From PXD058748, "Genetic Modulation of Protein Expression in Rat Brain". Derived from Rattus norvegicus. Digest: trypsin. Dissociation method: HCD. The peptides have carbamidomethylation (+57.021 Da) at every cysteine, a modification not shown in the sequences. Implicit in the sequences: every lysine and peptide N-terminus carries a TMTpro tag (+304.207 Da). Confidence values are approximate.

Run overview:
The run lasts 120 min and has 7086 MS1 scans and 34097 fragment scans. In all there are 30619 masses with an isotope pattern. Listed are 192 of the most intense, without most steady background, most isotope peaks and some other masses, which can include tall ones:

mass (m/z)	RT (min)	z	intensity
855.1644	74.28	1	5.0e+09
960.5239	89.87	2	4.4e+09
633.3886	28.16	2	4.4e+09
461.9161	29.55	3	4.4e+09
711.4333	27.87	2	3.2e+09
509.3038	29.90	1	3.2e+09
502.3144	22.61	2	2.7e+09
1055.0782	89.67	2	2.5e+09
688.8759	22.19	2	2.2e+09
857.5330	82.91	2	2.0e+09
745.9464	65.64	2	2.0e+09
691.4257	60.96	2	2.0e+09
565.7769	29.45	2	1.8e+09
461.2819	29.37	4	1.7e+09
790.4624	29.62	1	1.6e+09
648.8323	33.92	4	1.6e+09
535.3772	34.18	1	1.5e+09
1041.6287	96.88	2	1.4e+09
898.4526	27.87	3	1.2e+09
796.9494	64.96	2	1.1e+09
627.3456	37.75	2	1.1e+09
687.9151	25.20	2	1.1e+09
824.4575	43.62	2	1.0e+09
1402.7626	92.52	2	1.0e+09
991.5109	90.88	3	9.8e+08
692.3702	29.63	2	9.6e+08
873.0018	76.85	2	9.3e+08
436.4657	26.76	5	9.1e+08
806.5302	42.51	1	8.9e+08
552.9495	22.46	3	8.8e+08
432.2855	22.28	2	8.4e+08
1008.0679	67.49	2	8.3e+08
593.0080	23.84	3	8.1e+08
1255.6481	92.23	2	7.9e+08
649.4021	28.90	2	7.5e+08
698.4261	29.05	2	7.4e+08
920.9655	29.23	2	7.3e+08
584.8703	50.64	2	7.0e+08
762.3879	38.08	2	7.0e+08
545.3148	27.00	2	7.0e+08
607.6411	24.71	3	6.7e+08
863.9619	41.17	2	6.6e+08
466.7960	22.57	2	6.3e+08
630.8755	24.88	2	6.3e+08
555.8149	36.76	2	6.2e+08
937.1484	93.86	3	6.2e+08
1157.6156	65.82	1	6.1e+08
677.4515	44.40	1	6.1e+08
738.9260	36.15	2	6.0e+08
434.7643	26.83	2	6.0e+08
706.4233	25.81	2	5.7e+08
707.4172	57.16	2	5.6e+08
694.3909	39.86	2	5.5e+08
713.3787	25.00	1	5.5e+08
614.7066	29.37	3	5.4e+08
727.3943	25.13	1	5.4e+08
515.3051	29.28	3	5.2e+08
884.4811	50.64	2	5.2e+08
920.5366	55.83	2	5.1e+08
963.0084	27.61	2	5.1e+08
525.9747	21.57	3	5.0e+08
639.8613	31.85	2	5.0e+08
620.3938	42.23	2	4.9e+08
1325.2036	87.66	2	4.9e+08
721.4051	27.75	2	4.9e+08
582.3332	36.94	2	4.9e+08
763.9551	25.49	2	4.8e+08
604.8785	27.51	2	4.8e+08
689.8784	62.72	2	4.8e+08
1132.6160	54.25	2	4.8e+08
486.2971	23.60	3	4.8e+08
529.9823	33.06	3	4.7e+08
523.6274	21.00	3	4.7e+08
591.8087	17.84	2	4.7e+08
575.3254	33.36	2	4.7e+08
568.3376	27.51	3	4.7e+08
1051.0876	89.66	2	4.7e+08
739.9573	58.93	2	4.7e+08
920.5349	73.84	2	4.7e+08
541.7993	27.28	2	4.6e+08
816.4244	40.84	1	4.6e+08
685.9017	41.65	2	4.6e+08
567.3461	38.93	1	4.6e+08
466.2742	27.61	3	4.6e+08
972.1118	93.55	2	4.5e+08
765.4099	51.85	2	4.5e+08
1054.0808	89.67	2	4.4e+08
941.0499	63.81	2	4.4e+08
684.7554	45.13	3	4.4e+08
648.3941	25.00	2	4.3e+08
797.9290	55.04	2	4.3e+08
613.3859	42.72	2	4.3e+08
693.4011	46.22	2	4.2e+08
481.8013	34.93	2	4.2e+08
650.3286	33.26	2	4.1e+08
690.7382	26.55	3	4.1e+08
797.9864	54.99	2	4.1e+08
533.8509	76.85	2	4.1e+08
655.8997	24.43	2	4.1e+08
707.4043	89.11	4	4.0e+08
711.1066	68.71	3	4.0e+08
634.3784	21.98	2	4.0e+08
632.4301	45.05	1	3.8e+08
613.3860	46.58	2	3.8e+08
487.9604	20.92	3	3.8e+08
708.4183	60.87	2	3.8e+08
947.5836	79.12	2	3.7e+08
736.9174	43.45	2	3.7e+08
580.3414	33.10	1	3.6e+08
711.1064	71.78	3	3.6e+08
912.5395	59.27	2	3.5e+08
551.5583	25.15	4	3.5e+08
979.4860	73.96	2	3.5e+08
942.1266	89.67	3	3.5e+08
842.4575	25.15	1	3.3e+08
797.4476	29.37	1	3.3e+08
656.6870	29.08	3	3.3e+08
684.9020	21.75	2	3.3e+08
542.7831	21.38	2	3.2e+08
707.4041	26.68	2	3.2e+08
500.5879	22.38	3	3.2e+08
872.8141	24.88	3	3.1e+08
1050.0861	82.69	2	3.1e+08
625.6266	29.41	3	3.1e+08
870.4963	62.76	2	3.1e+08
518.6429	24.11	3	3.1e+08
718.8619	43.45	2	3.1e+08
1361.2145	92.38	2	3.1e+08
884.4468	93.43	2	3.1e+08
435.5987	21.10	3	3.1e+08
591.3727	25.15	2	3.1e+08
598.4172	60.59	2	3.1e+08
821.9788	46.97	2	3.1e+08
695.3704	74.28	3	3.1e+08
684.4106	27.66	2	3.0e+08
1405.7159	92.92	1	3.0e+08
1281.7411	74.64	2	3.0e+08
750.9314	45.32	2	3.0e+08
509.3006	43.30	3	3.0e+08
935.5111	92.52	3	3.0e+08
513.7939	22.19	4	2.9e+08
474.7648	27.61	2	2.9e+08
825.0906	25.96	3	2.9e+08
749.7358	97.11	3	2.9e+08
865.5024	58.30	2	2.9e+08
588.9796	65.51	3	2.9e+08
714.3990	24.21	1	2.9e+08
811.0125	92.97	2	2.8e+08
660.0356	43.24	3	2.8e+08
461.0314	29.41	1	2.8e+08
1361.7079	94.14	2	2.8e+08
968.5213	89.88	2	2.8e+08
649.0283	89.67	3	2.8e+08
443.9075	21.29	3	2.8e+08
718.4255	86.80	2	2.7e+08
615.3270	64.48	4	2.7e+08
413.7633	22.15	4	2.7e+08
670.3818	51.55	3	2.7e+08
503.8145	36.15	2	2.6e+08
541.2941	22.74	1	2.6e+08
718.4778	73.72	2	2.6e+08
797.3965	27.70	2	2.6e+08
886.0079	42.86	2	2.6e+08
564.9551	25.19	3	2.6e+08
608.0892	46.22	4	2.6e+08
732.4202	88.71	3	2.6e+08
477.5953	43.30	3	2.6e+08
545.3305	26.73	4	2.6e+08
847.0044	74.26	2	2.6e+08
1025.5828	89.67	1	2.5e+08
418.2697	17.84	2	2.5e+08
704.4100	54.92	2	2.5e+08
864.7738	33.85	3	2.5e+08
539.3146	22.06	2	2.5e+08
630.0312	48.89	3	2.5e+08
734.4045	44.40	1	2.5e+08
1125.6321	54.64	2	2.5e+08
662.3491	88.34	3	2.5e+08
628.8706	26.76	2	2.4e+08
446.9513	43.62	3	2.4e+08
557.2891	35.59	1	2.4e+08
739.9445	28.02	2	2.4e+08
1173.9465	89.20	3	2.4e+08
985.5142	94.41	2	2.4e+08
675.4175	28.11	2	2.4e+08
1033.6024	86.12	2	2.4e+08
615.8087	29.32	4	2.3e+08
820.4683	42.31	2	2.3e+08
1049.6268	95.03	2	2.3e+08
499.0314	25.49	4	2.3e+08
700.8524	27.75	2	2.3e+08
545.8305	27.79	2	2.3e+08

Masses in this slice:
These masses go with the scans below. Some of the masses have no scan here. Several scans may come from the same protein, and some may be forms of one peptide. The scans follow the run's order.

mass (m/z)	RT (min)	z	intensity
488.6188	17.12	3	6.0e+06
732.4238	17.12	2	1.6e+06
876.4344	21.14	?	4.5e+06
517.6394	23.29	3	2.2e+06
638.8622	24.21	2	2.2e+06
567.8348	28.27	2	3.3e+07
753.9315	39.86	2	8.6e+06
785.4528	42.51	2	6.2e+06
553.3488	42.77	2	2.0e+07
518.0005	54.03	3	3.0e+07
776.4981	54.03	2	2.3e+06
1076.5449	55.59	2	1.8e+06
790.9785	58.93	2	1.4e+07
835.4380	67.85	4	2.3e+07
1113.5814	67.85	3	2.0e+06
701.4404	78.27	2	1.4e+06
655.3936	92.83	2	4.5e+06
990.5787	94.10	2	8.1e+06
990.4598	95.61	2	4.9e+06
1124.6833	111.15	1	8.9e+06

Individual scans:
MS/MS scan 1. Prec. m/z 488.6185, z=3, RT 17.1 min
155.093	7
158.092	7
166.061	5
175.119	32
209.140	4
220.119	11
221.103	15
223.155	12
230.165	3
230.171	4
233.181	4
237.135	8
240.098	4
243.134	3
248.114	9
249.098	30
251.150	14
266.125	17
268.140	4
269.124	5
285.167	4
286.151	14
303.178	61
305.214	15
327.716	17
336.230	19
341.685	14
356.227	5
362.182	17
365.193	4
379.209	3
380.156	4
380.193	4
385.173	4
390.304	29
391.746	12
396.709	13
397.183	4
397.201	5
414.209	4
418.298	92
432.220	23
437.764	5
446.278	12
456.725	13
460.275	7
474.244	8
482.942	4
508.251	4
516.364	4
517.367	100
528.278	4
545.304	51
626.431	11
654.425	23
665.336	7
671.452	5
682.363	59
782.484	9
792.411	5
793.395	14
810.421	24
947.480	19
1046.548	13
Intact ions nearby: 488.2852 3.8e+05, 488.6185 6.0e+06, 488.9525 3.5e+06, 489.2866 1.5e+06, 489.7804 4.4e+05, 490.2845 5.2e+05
Marked peaks:
- 175.119: y1
- 303.178: y2
- 432.220: y3
- 545.304: y4
- 682.363: y5
- 341.685: y5 2+
- 810.421: y6
- 947.480: y7
- 474.244: y7 2+
- 1046.548: y8
- 418.298: b1
- 517.367: b2
- 654.425: b3
- 327.716: b3 2+
- 782.484: b4
- 391.746: b4 2+
- 460.275: b5 2+
- 158.092: y1-NH3
- 285.167: y2-H2O
- 286.151: y2-NH3
- 414.209: y3-H2O
- 528.278: y4-NH3
- 665.336: y5-NH3
- 792.411: y6-H2O
- 793.395: y6-NH3
- 396.709: y6-H2O 2+
- 397.201: y6-NH3 2+
- 390.304: a1
- 626.431: a3
- 482.942: precursor-NH3 3+
- 209.140: int(VH-CO)
- 223.155: int(HL-CO)
- 237.135: int(VH)
- 243.134: int(LE)
- 251.150: int(HL)
- 266.125: int(HQ)
- 362.182: int(HLE-H2O)
- 365.193: int(VHQ)
- 379.209: int(QHL)
- 380.193: int(HLE)
- 508.251: int(QHLE)
- 305.214: tag ion
Interpretation: IVHQHLEQR - almost certain, 99%

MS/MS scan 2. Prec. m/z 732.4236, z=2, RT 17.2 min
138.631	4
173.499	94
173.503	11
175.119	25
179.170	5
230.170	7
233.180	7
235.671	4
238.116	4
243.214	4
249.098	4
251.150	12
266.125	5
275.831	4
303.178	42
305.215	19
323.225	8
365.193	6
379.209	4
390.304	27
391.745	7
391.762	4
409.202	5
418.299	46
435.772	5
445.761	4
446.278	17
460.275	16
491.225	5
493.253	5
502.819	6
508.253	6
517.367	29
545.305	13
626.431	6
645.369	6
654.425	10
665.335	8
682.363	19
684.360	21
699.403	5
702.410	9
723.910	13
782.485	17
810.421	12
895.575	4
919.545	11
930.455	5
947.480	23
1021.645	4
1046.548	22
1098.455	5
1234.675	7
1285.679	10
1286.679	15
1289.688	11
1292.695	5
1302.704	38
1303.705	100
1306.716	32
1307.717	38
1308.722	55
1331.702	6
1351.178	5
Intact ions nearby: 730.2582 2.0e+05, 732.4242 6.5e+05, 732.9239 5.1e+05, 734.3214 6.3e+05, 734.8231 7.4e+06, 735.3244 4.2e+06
Same neutral mass as scan 1, at another charge and at about the same time. Shared peaks include scan 1's b5 2+, y1, y2, y4, y5, y6, y7 and y8.
Marked peaks:
- 175.119: y1
- 303.178: y2
- 545.305: y4
- 682.363: y5
- 810.421: y6
- 947.480: y7
- 1046.548: y8
- 418.299: b1
- 517.367: b2
- 654.425: b3
- 782.485: b4
- 391.745: b4 2+
- 919.545: b5
- 460.275: b5 2+
- 645.369: b8 2+
- 665.335: y5-NH3
- 930.455: y7-NH3
- 390.304: a1
- 626.431: a3
- 723.910: precursor-NH3 2+
- 365.193: int(VHQ)
- 379.209: int(QHL)
- 508.253: int(QHLE)
- 305.215: tag ion
Interpretation: IVHQHLEQR - almost certain, 99%

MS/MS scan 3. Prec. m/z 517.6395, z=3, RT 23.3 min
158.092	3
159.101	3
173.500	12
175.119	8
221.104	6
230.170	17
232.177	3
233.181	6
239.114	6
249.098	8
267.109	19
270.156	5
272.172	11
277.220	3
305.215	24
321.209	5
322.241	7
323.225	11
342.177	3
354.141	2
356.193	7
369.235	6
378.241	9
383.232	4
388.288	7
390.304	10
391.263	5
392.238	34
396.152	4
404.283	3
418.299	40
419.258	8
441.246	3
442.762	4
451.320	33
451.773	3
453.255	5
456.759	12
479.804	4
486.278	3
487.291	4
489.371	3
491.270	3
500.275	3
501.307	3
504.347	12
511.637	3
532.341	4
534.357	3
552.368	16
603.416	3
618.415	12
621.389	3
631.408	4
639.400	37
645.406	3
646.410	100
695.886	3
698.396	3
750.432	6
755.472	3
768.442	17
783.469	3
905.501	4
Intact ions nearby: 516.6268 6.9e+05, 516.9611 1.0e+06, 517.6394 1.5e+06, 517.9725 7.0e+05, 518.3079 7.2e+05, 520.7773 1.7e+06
Marked peaks:
- 451.320: y1
- 552.368: y2
- 639.400: y3
- 768.442: y4
- 905.501: y5
- 453.255: y5 2+
- 418.299: b1
- 646.410: b3
- 783.469: b4
- 392.238: b4 2+
- 456.759: b5 2+
- 500.275: b6 2+
- 534.357: y2-H2O
- 621.389: y3-H2O
- 750.432: y4-H2O
- 383.232: b4-H2O 2+
- 491.270: b6-H2O 2+
- 390.304: a1
- 489.371: a2
- 618.415: a3
- 755.472: a4
- 511.637: precursor-H2O 3+
- 239.114: int(EH-CO)
- 249.098: int(EH-H2O)
- 267.109: int(EH)
- 354.141: int(HES)
- 396.152: int(EHE)
- 305.215: tag ion
Interpretation: LVEHESTK - almost certain, 99%

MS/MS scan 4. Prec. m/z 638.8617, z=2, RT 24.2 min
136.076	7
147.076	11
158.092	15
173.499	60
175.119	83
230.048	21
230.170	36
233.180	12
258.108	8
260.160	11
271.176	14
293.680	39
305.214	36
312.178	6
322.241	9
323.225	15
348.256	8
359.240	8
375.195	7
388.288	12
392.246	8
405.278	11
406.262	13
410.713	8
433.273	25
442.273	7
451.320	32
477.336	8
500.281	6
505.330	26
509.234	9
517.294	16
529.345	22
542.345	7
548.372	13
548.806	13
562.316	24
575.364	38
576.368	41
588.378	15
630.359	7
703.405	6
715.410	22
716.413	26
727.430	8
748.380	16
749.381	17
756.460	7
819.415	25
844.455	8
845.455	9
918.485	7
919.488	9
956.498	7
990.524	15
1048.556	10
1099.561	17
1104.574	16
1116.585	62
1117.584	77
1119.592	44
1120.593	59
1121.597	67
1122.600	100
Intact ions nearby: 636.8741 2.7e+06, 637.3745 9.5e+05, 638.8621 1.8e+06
Marked peaks:
- 175.119: y1
- 359.240: y3
- 529.345: y5
- 715.410: y7
- 844.455: y8
- 433.273: b1
- 562.316: b2
- 748.380: b4
- 819.415: b5
- 918.485: b6
- 158.092: y1-NH3
- 271.176: y2-NH3
- 405.278: a1
- 258.108: int(GEA)
- 305.214: tag ion
Interpretation: QEGEAVALR - almost certain, 99%

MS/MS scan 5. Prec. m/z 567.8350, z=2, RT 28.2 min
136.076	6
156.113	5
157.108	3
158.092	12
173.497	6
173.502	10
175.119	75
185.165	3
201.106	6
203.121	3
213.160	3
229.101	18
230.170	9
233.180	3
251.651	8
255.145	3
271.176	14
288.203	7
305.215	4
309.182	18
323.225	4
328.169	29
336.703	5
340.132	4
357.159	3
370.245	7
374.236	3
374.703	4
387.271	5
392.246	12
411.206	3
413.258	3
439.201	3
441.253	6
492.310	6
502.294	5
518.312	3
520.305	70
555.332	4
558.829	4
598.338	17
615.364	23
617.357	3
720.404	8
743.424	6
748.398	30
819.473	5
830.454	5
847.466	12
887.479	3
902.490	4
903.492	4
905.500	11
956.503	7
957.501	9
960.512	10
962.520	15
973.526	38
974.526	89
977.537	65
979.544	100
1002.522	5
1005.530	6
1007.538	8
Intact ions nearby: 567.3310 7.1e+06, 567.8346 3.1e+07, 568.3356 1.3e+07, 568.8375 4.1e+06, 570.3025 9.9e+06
Marked peaks:
- 175.119: y1
- 288.203: y2
- 387.271: y3
- 518.312: y4
- 615.364: y5
- 743.424: y6
- 392.246: b1
- 520.305: b2
- 617.357: b3
- 748.398: b4
- 847.466: b5
- 157.108: y1-H2O
- 158.092: y1-NH3
- 271.176: y2-NH3
- 370.245: y3-NH3
- 598.338: y5-NH3
- 502.294: b2-H2O
- 492.310: a2
- 720.404: a4
- 819.473: a5
- 558.829: precursor-H2O 2+
- 328.169: int(PMV)
- 357.159: int(QPM)
- 441.253: int(PMVL)
- 305.215: tag ion
Interpretation: SQPMVLR - almost certain, 99%

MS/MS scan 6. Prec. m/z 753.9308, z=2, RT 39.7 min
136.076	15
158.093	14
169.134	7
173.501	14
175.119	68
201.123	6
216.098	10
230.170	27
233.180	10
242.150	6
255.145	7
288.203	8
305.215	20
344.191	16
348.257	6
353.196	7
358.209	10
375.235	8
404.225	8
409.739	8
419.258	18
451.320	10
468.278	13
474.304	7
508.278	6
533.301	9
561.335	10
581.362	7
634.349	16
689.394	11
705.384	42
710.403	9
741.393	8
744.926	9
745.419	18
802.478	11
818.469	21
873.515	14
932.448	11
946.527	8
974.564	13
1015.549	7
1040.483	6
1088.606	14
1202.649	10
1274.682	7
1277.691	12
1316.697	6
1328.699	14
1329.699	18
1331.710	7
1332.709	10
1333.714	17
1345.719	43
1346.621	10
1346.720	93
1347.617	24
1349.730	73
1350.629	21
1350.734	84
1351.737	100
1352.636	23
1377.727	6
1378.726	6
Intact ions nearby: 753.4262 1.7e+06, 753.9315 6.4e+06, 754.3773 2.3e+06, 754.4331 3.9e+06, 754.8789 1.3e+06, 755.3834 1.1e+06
Marked peaks:
- 175.119: y1
- 288.203: y2
- 375.235: y3
- 474.304: y4
- 561.335: y5
- 689.394: y6
- 802.478: y7
- 873.515: y8
- 974.564: y9
- 1088.606: y10
- 419.258: b1
- 533.301: b2
- 634.349: b3
- 705.384: b4
- 818.469: b5
- 946.527: b6
- 158.093: y1-NH3
- 358.209: y3-NH3
- 1015.549: b7-H2O
- 744.926: precursor-H2O 2+
- 745.419: precursor-NH3 2+
- 305.215: tag ion
Interpretation: NNTALQSVSLR - almost certain, 99%

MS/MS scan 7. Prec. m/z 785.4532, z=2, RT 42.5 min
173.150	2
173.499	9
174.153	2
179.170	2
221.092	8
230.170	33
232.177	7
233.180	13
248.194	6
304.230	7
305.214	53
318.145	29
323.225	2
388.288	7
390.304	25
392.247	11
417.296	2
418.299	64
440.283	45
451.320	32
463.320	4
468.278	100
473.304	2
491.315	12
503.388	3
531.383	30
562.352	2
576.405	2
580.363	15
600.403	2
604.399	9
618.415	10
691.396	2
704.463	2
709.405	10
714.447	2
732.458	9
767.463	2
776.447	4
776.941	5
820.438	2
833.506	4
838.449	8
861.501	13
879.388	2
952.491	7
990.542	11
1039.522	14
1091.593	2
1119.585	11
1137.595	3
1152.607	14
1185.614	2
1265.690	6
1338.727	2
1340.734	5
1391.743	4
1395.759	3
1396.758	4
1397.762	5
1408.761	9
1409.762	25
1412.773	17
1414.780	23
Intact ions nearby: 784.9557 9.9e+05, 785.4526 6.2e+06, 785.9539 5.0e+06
Marked peaks:
- 451.320: y1
- 580.363: y2
- 709.405: y3
- 838.449: y4
- 952.491: y5
- 1039.522: y6
- 1152.607: y7
- 418.299: b1
- 531.383: b2
- 618.415: b3
- 732.458: b4
- 861.501: b5
- 990.542: b6
- 1119.585: b7
- 562.352: y2-H2O
- 691.396: y3-H2O
- 820.438: y4-H2O
- 600.403: b3-H2O
- 714.447: b4-H2O
- 390.304: a1
- 503.388: a2
- 704.463: a4
- 833.506: a5
- 1091.593: a7
- 776.447: precursor-H2O 2+
- 776.941: precursor-NH3 2+
- 305.214: tag ion
Interpretation: LLSNEEEK - almost certain, 99%

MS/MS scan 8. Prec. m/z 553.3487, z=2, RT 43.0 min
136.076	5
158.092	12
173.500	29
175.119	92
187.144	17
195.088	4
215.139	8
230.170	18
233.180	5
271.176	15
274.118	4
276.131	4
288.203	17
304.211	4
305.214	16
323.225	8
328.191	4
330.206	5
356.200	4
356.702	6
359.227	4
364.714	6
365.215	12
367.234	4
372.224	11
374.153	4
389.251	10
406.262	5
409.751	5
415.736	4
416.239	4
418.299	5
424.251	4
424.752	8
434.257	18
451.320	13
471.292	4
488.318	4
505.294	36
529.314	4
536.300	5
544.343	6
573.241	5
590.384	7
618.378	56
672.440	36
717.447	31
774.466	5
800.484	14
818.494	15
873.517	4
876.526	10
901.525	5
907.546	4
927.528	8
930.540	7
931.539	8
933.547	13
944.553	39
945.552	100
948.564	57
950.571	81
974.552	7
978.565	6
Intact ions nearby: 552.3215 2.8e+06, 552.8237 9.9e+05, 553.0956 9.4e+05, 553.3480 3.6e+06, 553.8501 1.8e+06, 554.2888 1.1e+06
Marked peaks:
- 175.119: y1
- 288.203: y2
- 389.251: y3
- 488.318: y4
- 672.440: y6
- 434.257: b1
- 505.294: b2
- 618.378: b3
- 717.447: b4
- 818.494: b5
- 158.092: y1-NH3
- 271.176: y2-NH3
- 372.224: y3-NH3
- 471.292: y4-NH3
- 800.484: b5-H2O
- 406.262: a1
- 590.384: a3
- 544.343: precursor-H2O 2+
- 305.214: tag ion
Interpretation: EALVTIR - almost certain, 99%

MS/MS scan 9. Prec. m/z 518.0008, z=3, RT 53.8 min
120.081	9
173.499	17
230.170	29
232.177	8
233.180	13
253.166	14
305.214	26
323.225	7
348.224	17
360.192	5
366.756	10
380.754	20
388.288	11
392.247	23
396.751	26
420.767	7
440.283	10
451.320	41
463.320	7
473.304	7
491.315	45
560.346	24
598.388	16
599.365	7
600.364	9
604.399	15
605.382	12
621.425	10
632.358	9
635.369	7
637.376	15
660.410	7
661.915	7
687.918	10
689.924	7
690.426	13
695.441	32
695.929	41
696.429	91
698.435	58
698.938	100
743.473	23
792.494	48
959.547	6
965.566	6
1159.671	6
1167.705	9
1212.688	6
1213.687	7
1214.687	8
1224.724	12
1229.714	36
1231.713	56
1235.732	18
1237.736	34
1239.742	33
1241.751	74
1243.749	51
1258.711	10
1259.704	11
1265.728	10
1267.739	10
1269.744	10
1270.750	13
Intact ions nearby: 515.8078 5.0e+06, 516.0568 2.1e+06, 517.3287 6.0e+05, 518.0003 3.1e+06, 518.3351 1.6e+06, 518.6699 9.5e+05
Marked peaks:
- 451.320: y1
- 598.388: y2
- 695.441: y3
- 348.224: y3 2+
- 792.494: y4
- 396.751: y4 2+
- 392.247: b1
- 491.315: b2
- 604.399: b3
- 380.754: b4 2+
- 473.304: b2-H2O
- 743.473: b4-NH3
- 420.767: b5-NH3 2+
- 463.320: a2
- 120.081: imm F
- 305.214: tag ion
Interpretation: SVIRPPFK - almost certain, 99%

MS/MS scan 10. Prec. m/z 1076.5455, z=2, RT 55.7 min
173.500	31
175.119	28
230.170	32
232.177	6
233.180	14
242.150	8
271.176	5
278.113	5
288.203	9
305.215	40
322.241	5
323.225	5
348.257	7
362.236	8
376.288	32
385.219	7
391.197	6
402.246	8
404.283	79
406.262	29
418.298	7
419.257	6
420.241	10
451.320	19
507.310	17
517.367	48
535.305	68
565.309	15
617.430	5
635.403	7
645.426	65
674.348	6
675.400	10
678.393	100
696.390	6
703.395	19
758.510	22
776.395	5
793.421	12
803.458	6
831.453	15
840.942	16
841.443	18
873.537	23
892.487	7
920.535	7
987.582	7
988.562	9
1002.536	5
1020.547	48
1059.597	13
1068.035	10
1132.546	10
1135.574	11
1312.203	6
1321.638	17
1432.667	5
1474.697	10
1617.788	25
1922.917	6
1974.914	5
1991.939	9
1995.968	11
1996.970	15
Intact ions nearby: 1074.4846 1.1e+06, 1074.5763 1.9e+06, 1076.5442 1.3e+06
Marked peaks:
- 175.119: y1
- 288.203: y2
- 402.246: y3
- 565.309: y4
- 678.393: y5
- 793.421: y6
- 892.487: y7
- 1020.547: y8
- 1135.574: y9
- 1321.638: y11
- 1617.788: y14
- 406.262: b1
- 535.305: b2
- 703.395: b4
- 831.453: b5
- 1132.546: b8
- 1474.697: b11
- 271.176: y2-NH3
- 385.219: y3-NH3
- 776.395: y6-NH3
- 1002.536: y8-H2O
- 1432.667: y12-NH3
- 507.310: a2
- 675.400: a4
- 803.458: a5
- 1068.035: precursor-NH3 2+
- 278.113: int(YN)
- 391.197: int(IYN)
- 305.215: tag ion
Interpretation: TEPAQGEDQVDIYNLR - almost certain, 99%

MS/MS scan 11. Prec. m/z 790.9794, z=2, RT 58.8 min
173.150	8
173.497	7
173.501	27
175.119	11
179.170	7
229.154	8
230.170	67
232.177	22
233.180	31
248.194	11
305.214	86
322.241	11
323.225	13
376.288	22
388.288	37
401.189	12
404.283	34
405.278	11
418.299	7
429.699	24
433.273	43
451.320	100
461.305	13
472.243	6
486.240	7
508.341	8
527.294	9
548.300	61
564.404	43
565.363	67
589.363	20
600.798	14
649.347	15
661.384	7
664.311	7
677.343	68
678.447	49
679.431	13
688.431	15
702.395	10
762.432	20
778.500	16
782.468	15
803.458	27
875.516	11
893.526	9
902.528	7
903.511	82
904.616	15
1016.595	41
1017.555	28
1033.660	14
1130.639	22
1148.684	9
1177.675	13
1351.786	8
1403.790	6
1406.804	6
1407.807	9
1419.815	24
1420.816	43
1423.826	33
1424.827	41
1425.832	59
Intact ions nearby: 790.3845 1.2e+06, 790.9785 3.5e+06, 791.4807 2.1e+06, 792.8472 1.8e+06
Marked peaks:
- 451.320: y1
- 564.404: y2
- 679.431: y3
- 778.500: y4
- 893.526: y5
- 1177.675: y8
- 404.283: b1
- 461.305: b2
- 589.363: b3
- 688.431: b4
- 803.458: b5
- 902.528: b6
- 1017.555: b7
- 1130.639: b8
- 875.516: y5-H2O
- 376.288: a1
- 782.468: precursor-NH3 2+
- 305.214: tag ion
Interpretation: VGQVDVDIK - almost certain, 99%

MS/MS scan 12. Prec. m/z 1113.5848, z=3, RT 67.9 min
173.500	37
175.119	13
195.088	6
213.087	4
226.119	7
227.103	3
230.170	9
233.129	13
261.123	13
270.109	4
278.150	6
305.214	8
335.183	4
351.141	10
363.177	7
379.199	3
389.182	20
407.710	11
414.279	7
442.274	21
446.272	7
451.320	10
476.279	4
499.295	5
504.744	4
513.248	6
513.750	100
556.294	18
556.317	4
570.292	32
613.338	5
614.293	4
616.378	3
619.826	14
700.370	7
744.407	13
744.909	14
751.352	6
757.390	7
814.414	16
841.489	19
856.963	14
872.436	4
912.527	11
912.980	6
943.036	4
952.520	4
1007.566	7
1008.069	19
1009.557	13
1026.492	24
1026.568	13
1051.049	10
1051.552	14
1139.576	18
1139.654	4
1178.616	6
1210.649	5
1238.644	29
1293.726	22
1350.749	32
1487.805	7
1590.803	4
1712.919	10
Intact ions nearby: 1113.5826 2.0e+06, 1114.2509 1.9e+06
Marked peaks:
- 175.119: y1
- 446.272: y4
- 616.378: y6
- 841.489: y8
- 912.527: y9
- 1026.568: y10
- 1139.654: y11
- 1293.726: y13
- 1350.749: y14
- 1487.805: y15
- 744.407: y15 2+
- 1712.919: y17
- 856.963: y17 2+
- 1051.049: y20 2+
- 442.274: b1
- 499.295: b2
- 556.317: b3
- 613.338: b4
- 700.370: b5
- 757.390: b6
- 379.199: b6 2+
- 814.414: b7
- 407.710: b7 2+
- 1026.492: b9
- 513.750: b9 2+
- 1139.576: b10
- 570.292: b10 2+
- 1238.644: b11
- 619.826: b11 2+
- 504.744: b9-H2O 2+
- 414.279: a1
- 1210.649: a11
- 195.088: int(HG)
- 213.087: int(PD)
- 226.119: int(QP)
- 233.129: int(PY-CO)
- 261.123: int(PY)
- 270.109: int(GPD)
- 363.177: int(PQH)
- 389.182: int(PYQ)
- 614.293: int(PYQPQ)
- 751.352: int(PYQPQH)
- 305.214: tag ion
- 744.909: y15 2+ 13C
- 1051.552: y20 2+ 13C
Interpretation: HGGGSGGPDLVPYQPQHGPGLNAPQGLASLR - almost certain, 99%

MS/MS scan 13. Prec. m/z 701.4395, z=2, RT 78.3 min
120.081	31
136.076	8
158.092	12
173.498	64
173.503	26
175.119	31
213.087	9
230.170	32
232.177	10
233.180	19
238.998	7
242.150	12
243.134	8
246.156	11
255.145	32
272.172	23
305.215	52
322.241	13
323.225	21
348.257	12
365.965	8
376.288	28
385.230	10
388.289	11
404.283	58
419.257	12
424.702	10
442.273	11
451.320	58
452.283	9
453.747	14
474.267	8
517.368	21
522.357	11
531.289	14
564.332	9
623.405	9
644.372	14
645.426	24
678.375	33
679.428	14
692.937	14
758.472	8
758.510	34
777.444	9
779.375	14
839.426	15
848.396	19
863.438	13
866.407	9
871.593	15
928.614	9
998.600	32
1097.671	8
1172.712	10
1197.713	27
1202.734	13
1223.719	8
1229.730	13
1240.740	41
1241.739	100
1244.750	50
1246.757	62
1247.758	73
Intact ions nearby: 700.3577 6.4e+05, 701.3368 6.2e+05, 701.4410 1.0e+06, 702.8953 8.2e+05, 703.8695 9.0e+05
Marked peaks:
- 175.119: y1
- 272.172: y2
- 474.267: y4
- 531.289: y5
- 644.372: y6
- 998.600: y9
- 404.283: b1
- 517.368: b2
- 645.426: b3
- 758.510: b4
- 871.593: b5
- 928.614: b6
- 158.092: y1-NH3
- 255.145: y2-NH3
- 376.288: a1
- 305.215: tag ion
Interpretation: VIQLLGTTPR - almost certain, 99%

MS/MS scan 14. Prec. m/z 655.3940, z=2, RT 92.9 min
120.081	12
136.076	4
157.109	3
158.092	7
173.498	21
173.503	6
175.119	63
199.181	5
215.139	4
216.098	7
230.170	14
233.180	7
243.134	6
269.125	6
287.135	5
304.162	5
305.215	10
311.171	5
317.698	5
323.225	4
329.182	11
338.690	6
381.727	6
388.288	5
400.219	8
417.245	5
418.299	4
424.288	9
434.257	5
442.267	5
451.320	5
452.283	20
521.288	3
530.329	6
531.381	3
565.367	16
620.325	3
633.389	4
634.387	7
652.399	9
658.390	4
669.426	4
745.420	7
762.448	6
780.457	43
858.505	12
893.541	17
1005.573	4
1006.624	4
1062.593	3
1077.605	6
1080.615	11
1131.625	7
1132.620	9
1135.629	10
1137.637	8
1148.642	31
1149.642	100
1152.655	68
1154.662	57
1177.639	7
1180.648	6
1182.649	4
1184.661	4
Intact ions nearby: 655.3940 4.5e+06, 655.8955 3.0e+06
Marked peaks:
- 175.119: y1
- 304.162: y2
- 417.245: y3
- 530.329: y4
- 658.390: y5
- 745.420: y6
- 858.505: y7
- 452.283: b1
- 565.367: b2
- 652.399: b3
- 780.457: b4
- 893.541: b5
- 1006.624: b6
- 157.109: y1-H2O
- 158.092: y1-NH3
- 287.135: y2-NH3
- 400.219: y3-NH3
- 634.387: b3-H2O
- 762.448: b4-H2O
- 424.288: a1
- 311.171: int(LSQ-H2O)
- 329.182: int(LSQ)
- 442.267: int(LSQL)
- 120.081: imm F
- 305.215: tag ion
Interpretation: FLSQLLER - almost certain, 99%

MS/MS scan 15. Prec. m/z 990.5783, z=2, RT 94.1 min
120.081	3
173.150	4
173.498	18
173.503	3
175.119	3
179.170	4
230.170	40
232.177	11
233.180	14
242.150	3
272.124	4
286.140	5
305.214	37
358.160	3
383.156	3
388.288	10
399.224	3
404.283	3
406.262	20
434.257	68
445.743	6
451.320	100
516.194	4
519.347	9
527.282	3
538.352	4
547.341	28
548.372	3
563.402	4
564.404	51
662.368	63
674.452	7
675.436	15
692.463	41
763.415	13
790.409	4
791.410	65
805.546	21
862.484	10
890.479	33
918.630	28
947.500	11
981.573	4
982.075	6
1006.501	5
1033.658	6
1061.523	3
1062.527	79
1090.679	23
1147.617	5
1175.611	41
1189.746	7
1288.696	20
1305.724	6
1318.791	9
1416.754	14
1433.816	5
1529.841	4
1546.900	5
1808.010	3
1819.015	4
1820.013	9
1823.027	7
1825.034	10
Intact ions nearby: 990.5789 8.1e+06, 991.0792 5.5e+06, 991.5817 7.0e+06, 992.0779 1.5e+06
Marked peaks:
- 451.320: y1
- 564.404: y2
- 692.463: y3
- 805.546: y4
- 918.630: y5
- 1033.658: y6
- 1090.679: y7
- 1189.746: y8
- 1318.791: y9
- 1433.816: y10
- 1546.900: y11
- 434.257: b1
- 547.341: b2
- 662.368: b3
- 791.410: b4
- 890.479: b5
- 947.500: b6
- 1062.527: b7
- 1175.611: b8
- 1288.696: b9
- 1416.754: b10
- 1529.841: b11
- 674.452: y3-H2O
- 675.436: y3-NH3
- 406.262: a1
- 519.347: a2
- 763.415: a4
- 862.484: a5
- 1147.617: a8
- 981.573: precursor-H2O 2+
- 982.075: precursor-NH3 2+
- 242.150: int(LQ)
- 272.124: int(VGD)
- 286.140: int(EVG)
- 358.160: int(IDE)
- 399.224: int(GDLL)
- 305.214: tag ion
Interpretation: EIDEVGDLLQLK - almost certain, 99%

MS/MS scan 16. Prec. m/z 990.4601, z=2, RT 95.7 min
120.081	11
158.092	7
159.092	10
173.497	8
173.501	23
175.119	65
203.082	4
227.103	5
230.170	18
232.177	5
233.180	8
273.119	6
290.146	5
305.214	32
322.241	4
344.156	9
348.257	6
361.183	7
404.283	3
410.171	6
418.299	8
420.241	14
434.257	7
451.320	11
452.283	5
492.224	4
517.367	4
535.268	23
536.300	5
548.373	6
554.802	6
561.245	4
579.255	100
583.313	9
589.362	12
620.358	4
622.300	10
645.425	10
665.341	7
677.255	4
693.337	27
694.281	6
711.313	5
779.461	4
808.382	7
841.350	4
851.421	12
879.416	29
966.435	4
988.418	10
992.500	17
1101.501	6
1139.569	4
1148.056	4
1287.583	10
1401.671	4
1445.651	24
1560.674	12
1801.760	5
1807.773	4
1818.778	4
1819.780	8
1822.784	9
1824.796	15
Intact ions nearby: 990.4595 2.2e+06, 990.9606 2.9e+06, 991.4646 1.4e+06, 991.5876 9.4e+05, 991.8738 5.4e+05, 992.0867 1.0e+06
Marked peaks:
- 175.119: y1
- 290.146: y2
- 361.183: y3
- 492.224: y4
- 579.255: y5
- 694.281: y6
- 841.350: y7
- 988.418: y8
- 1101.501: y9
- 1287.583: y10
- 1445.651: y12
- 1560.674: y13
- 420.241: b1
- 535.268: b2
- 622.300: b3
- 693.337: b4
- 879.416: b5
- 992.500: b6
- 1139.569: b7
- 1401.671: b9
- 158.092: y1-NH3
- 273.119: y2-NH3
- 344.156: y3-NH3
- 561.245: y5-H2O
- 677.255: y6-NH3
- 665.341: a4
- 851.421: a5
- 410.171: int(FFD)
- 120.081: imm F
- 159.092: imm W
- 305.214: tag ion
Interpretation: DDSAWLFFDSMADR - almost certain, 99%

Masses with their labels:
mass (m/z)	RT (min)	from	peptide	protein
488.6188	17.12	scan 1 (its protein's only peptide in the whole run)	IVHQHLEQR	Ermn (rests on one peptide)
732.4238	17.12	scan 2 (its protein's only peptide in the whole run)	IVHQHLEQR	Ermn (rests on one peptide)
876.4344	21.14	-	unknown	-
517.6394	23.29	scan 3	LVEHESTK	Bsn
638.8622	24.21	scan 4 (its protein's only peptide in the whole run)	QEGEAVALR	Crocc (rests on one peptide)
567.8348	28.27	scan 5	SQPMVLR	Syngap1
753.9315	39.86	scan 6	NNTALQSVSLR	Arhgef2
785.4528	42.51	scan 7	LLSNEEEK	Gak
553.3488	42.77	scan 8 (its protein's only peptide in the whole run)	EALVTIR	Atxn10 (rests on one peptide)
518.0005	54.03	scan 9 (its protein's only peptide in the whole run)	SVIRPPFK	Dctn5 (rests on one peptide)
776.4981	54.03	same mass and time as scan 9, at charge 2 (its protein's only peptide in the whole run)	SVIRPPFK	Dctn5 (rests on one peptide)
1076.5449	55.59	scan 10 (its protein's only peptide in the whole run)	TEPAQGEDQVDIYNLR	Sh3pxd2b (rests on one peptide)
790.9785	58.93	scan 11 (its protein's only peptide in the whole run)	VGQVDVDIK	Kif1c (rests on one peptide)
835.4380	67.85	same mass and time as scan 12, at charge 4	HGGGSGGPDLVPYQPQHGPGLNAPQGLASLR	Bsn
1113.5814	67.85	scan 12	HGGGSGGPDLVPYQPQHGPGLNAPQGLASLR	Bsn
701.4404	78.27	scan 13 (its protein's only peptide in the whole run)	VIQLLGTTPR	Focad (rests on one peptide)
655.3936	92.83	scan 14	FLSQLLER	Arhgef2
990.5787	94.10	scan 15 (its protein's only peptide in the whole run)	EIDEVGDLLQLK	Sptlc2 (rests on one peptide)
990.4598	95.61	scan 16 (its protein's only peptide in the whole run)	DDSAWLFFDSMADR	Cyld (rests on one peptide)
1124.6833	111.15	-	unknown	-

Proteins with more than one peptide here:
- Scans 3 and 12: 2 peptides of Protein bassoon (Bsn, O88778). These scans cover residues 2108-2138 and 2944-2951 of its 3938 residues.
- Scans 6 and 14: 2 peptides of Rho guanine nucleotide exchange factor 2 (Arhgef2, Q5FVC2). These scans cover residues 101-111 and 294-301 of its 985 residues.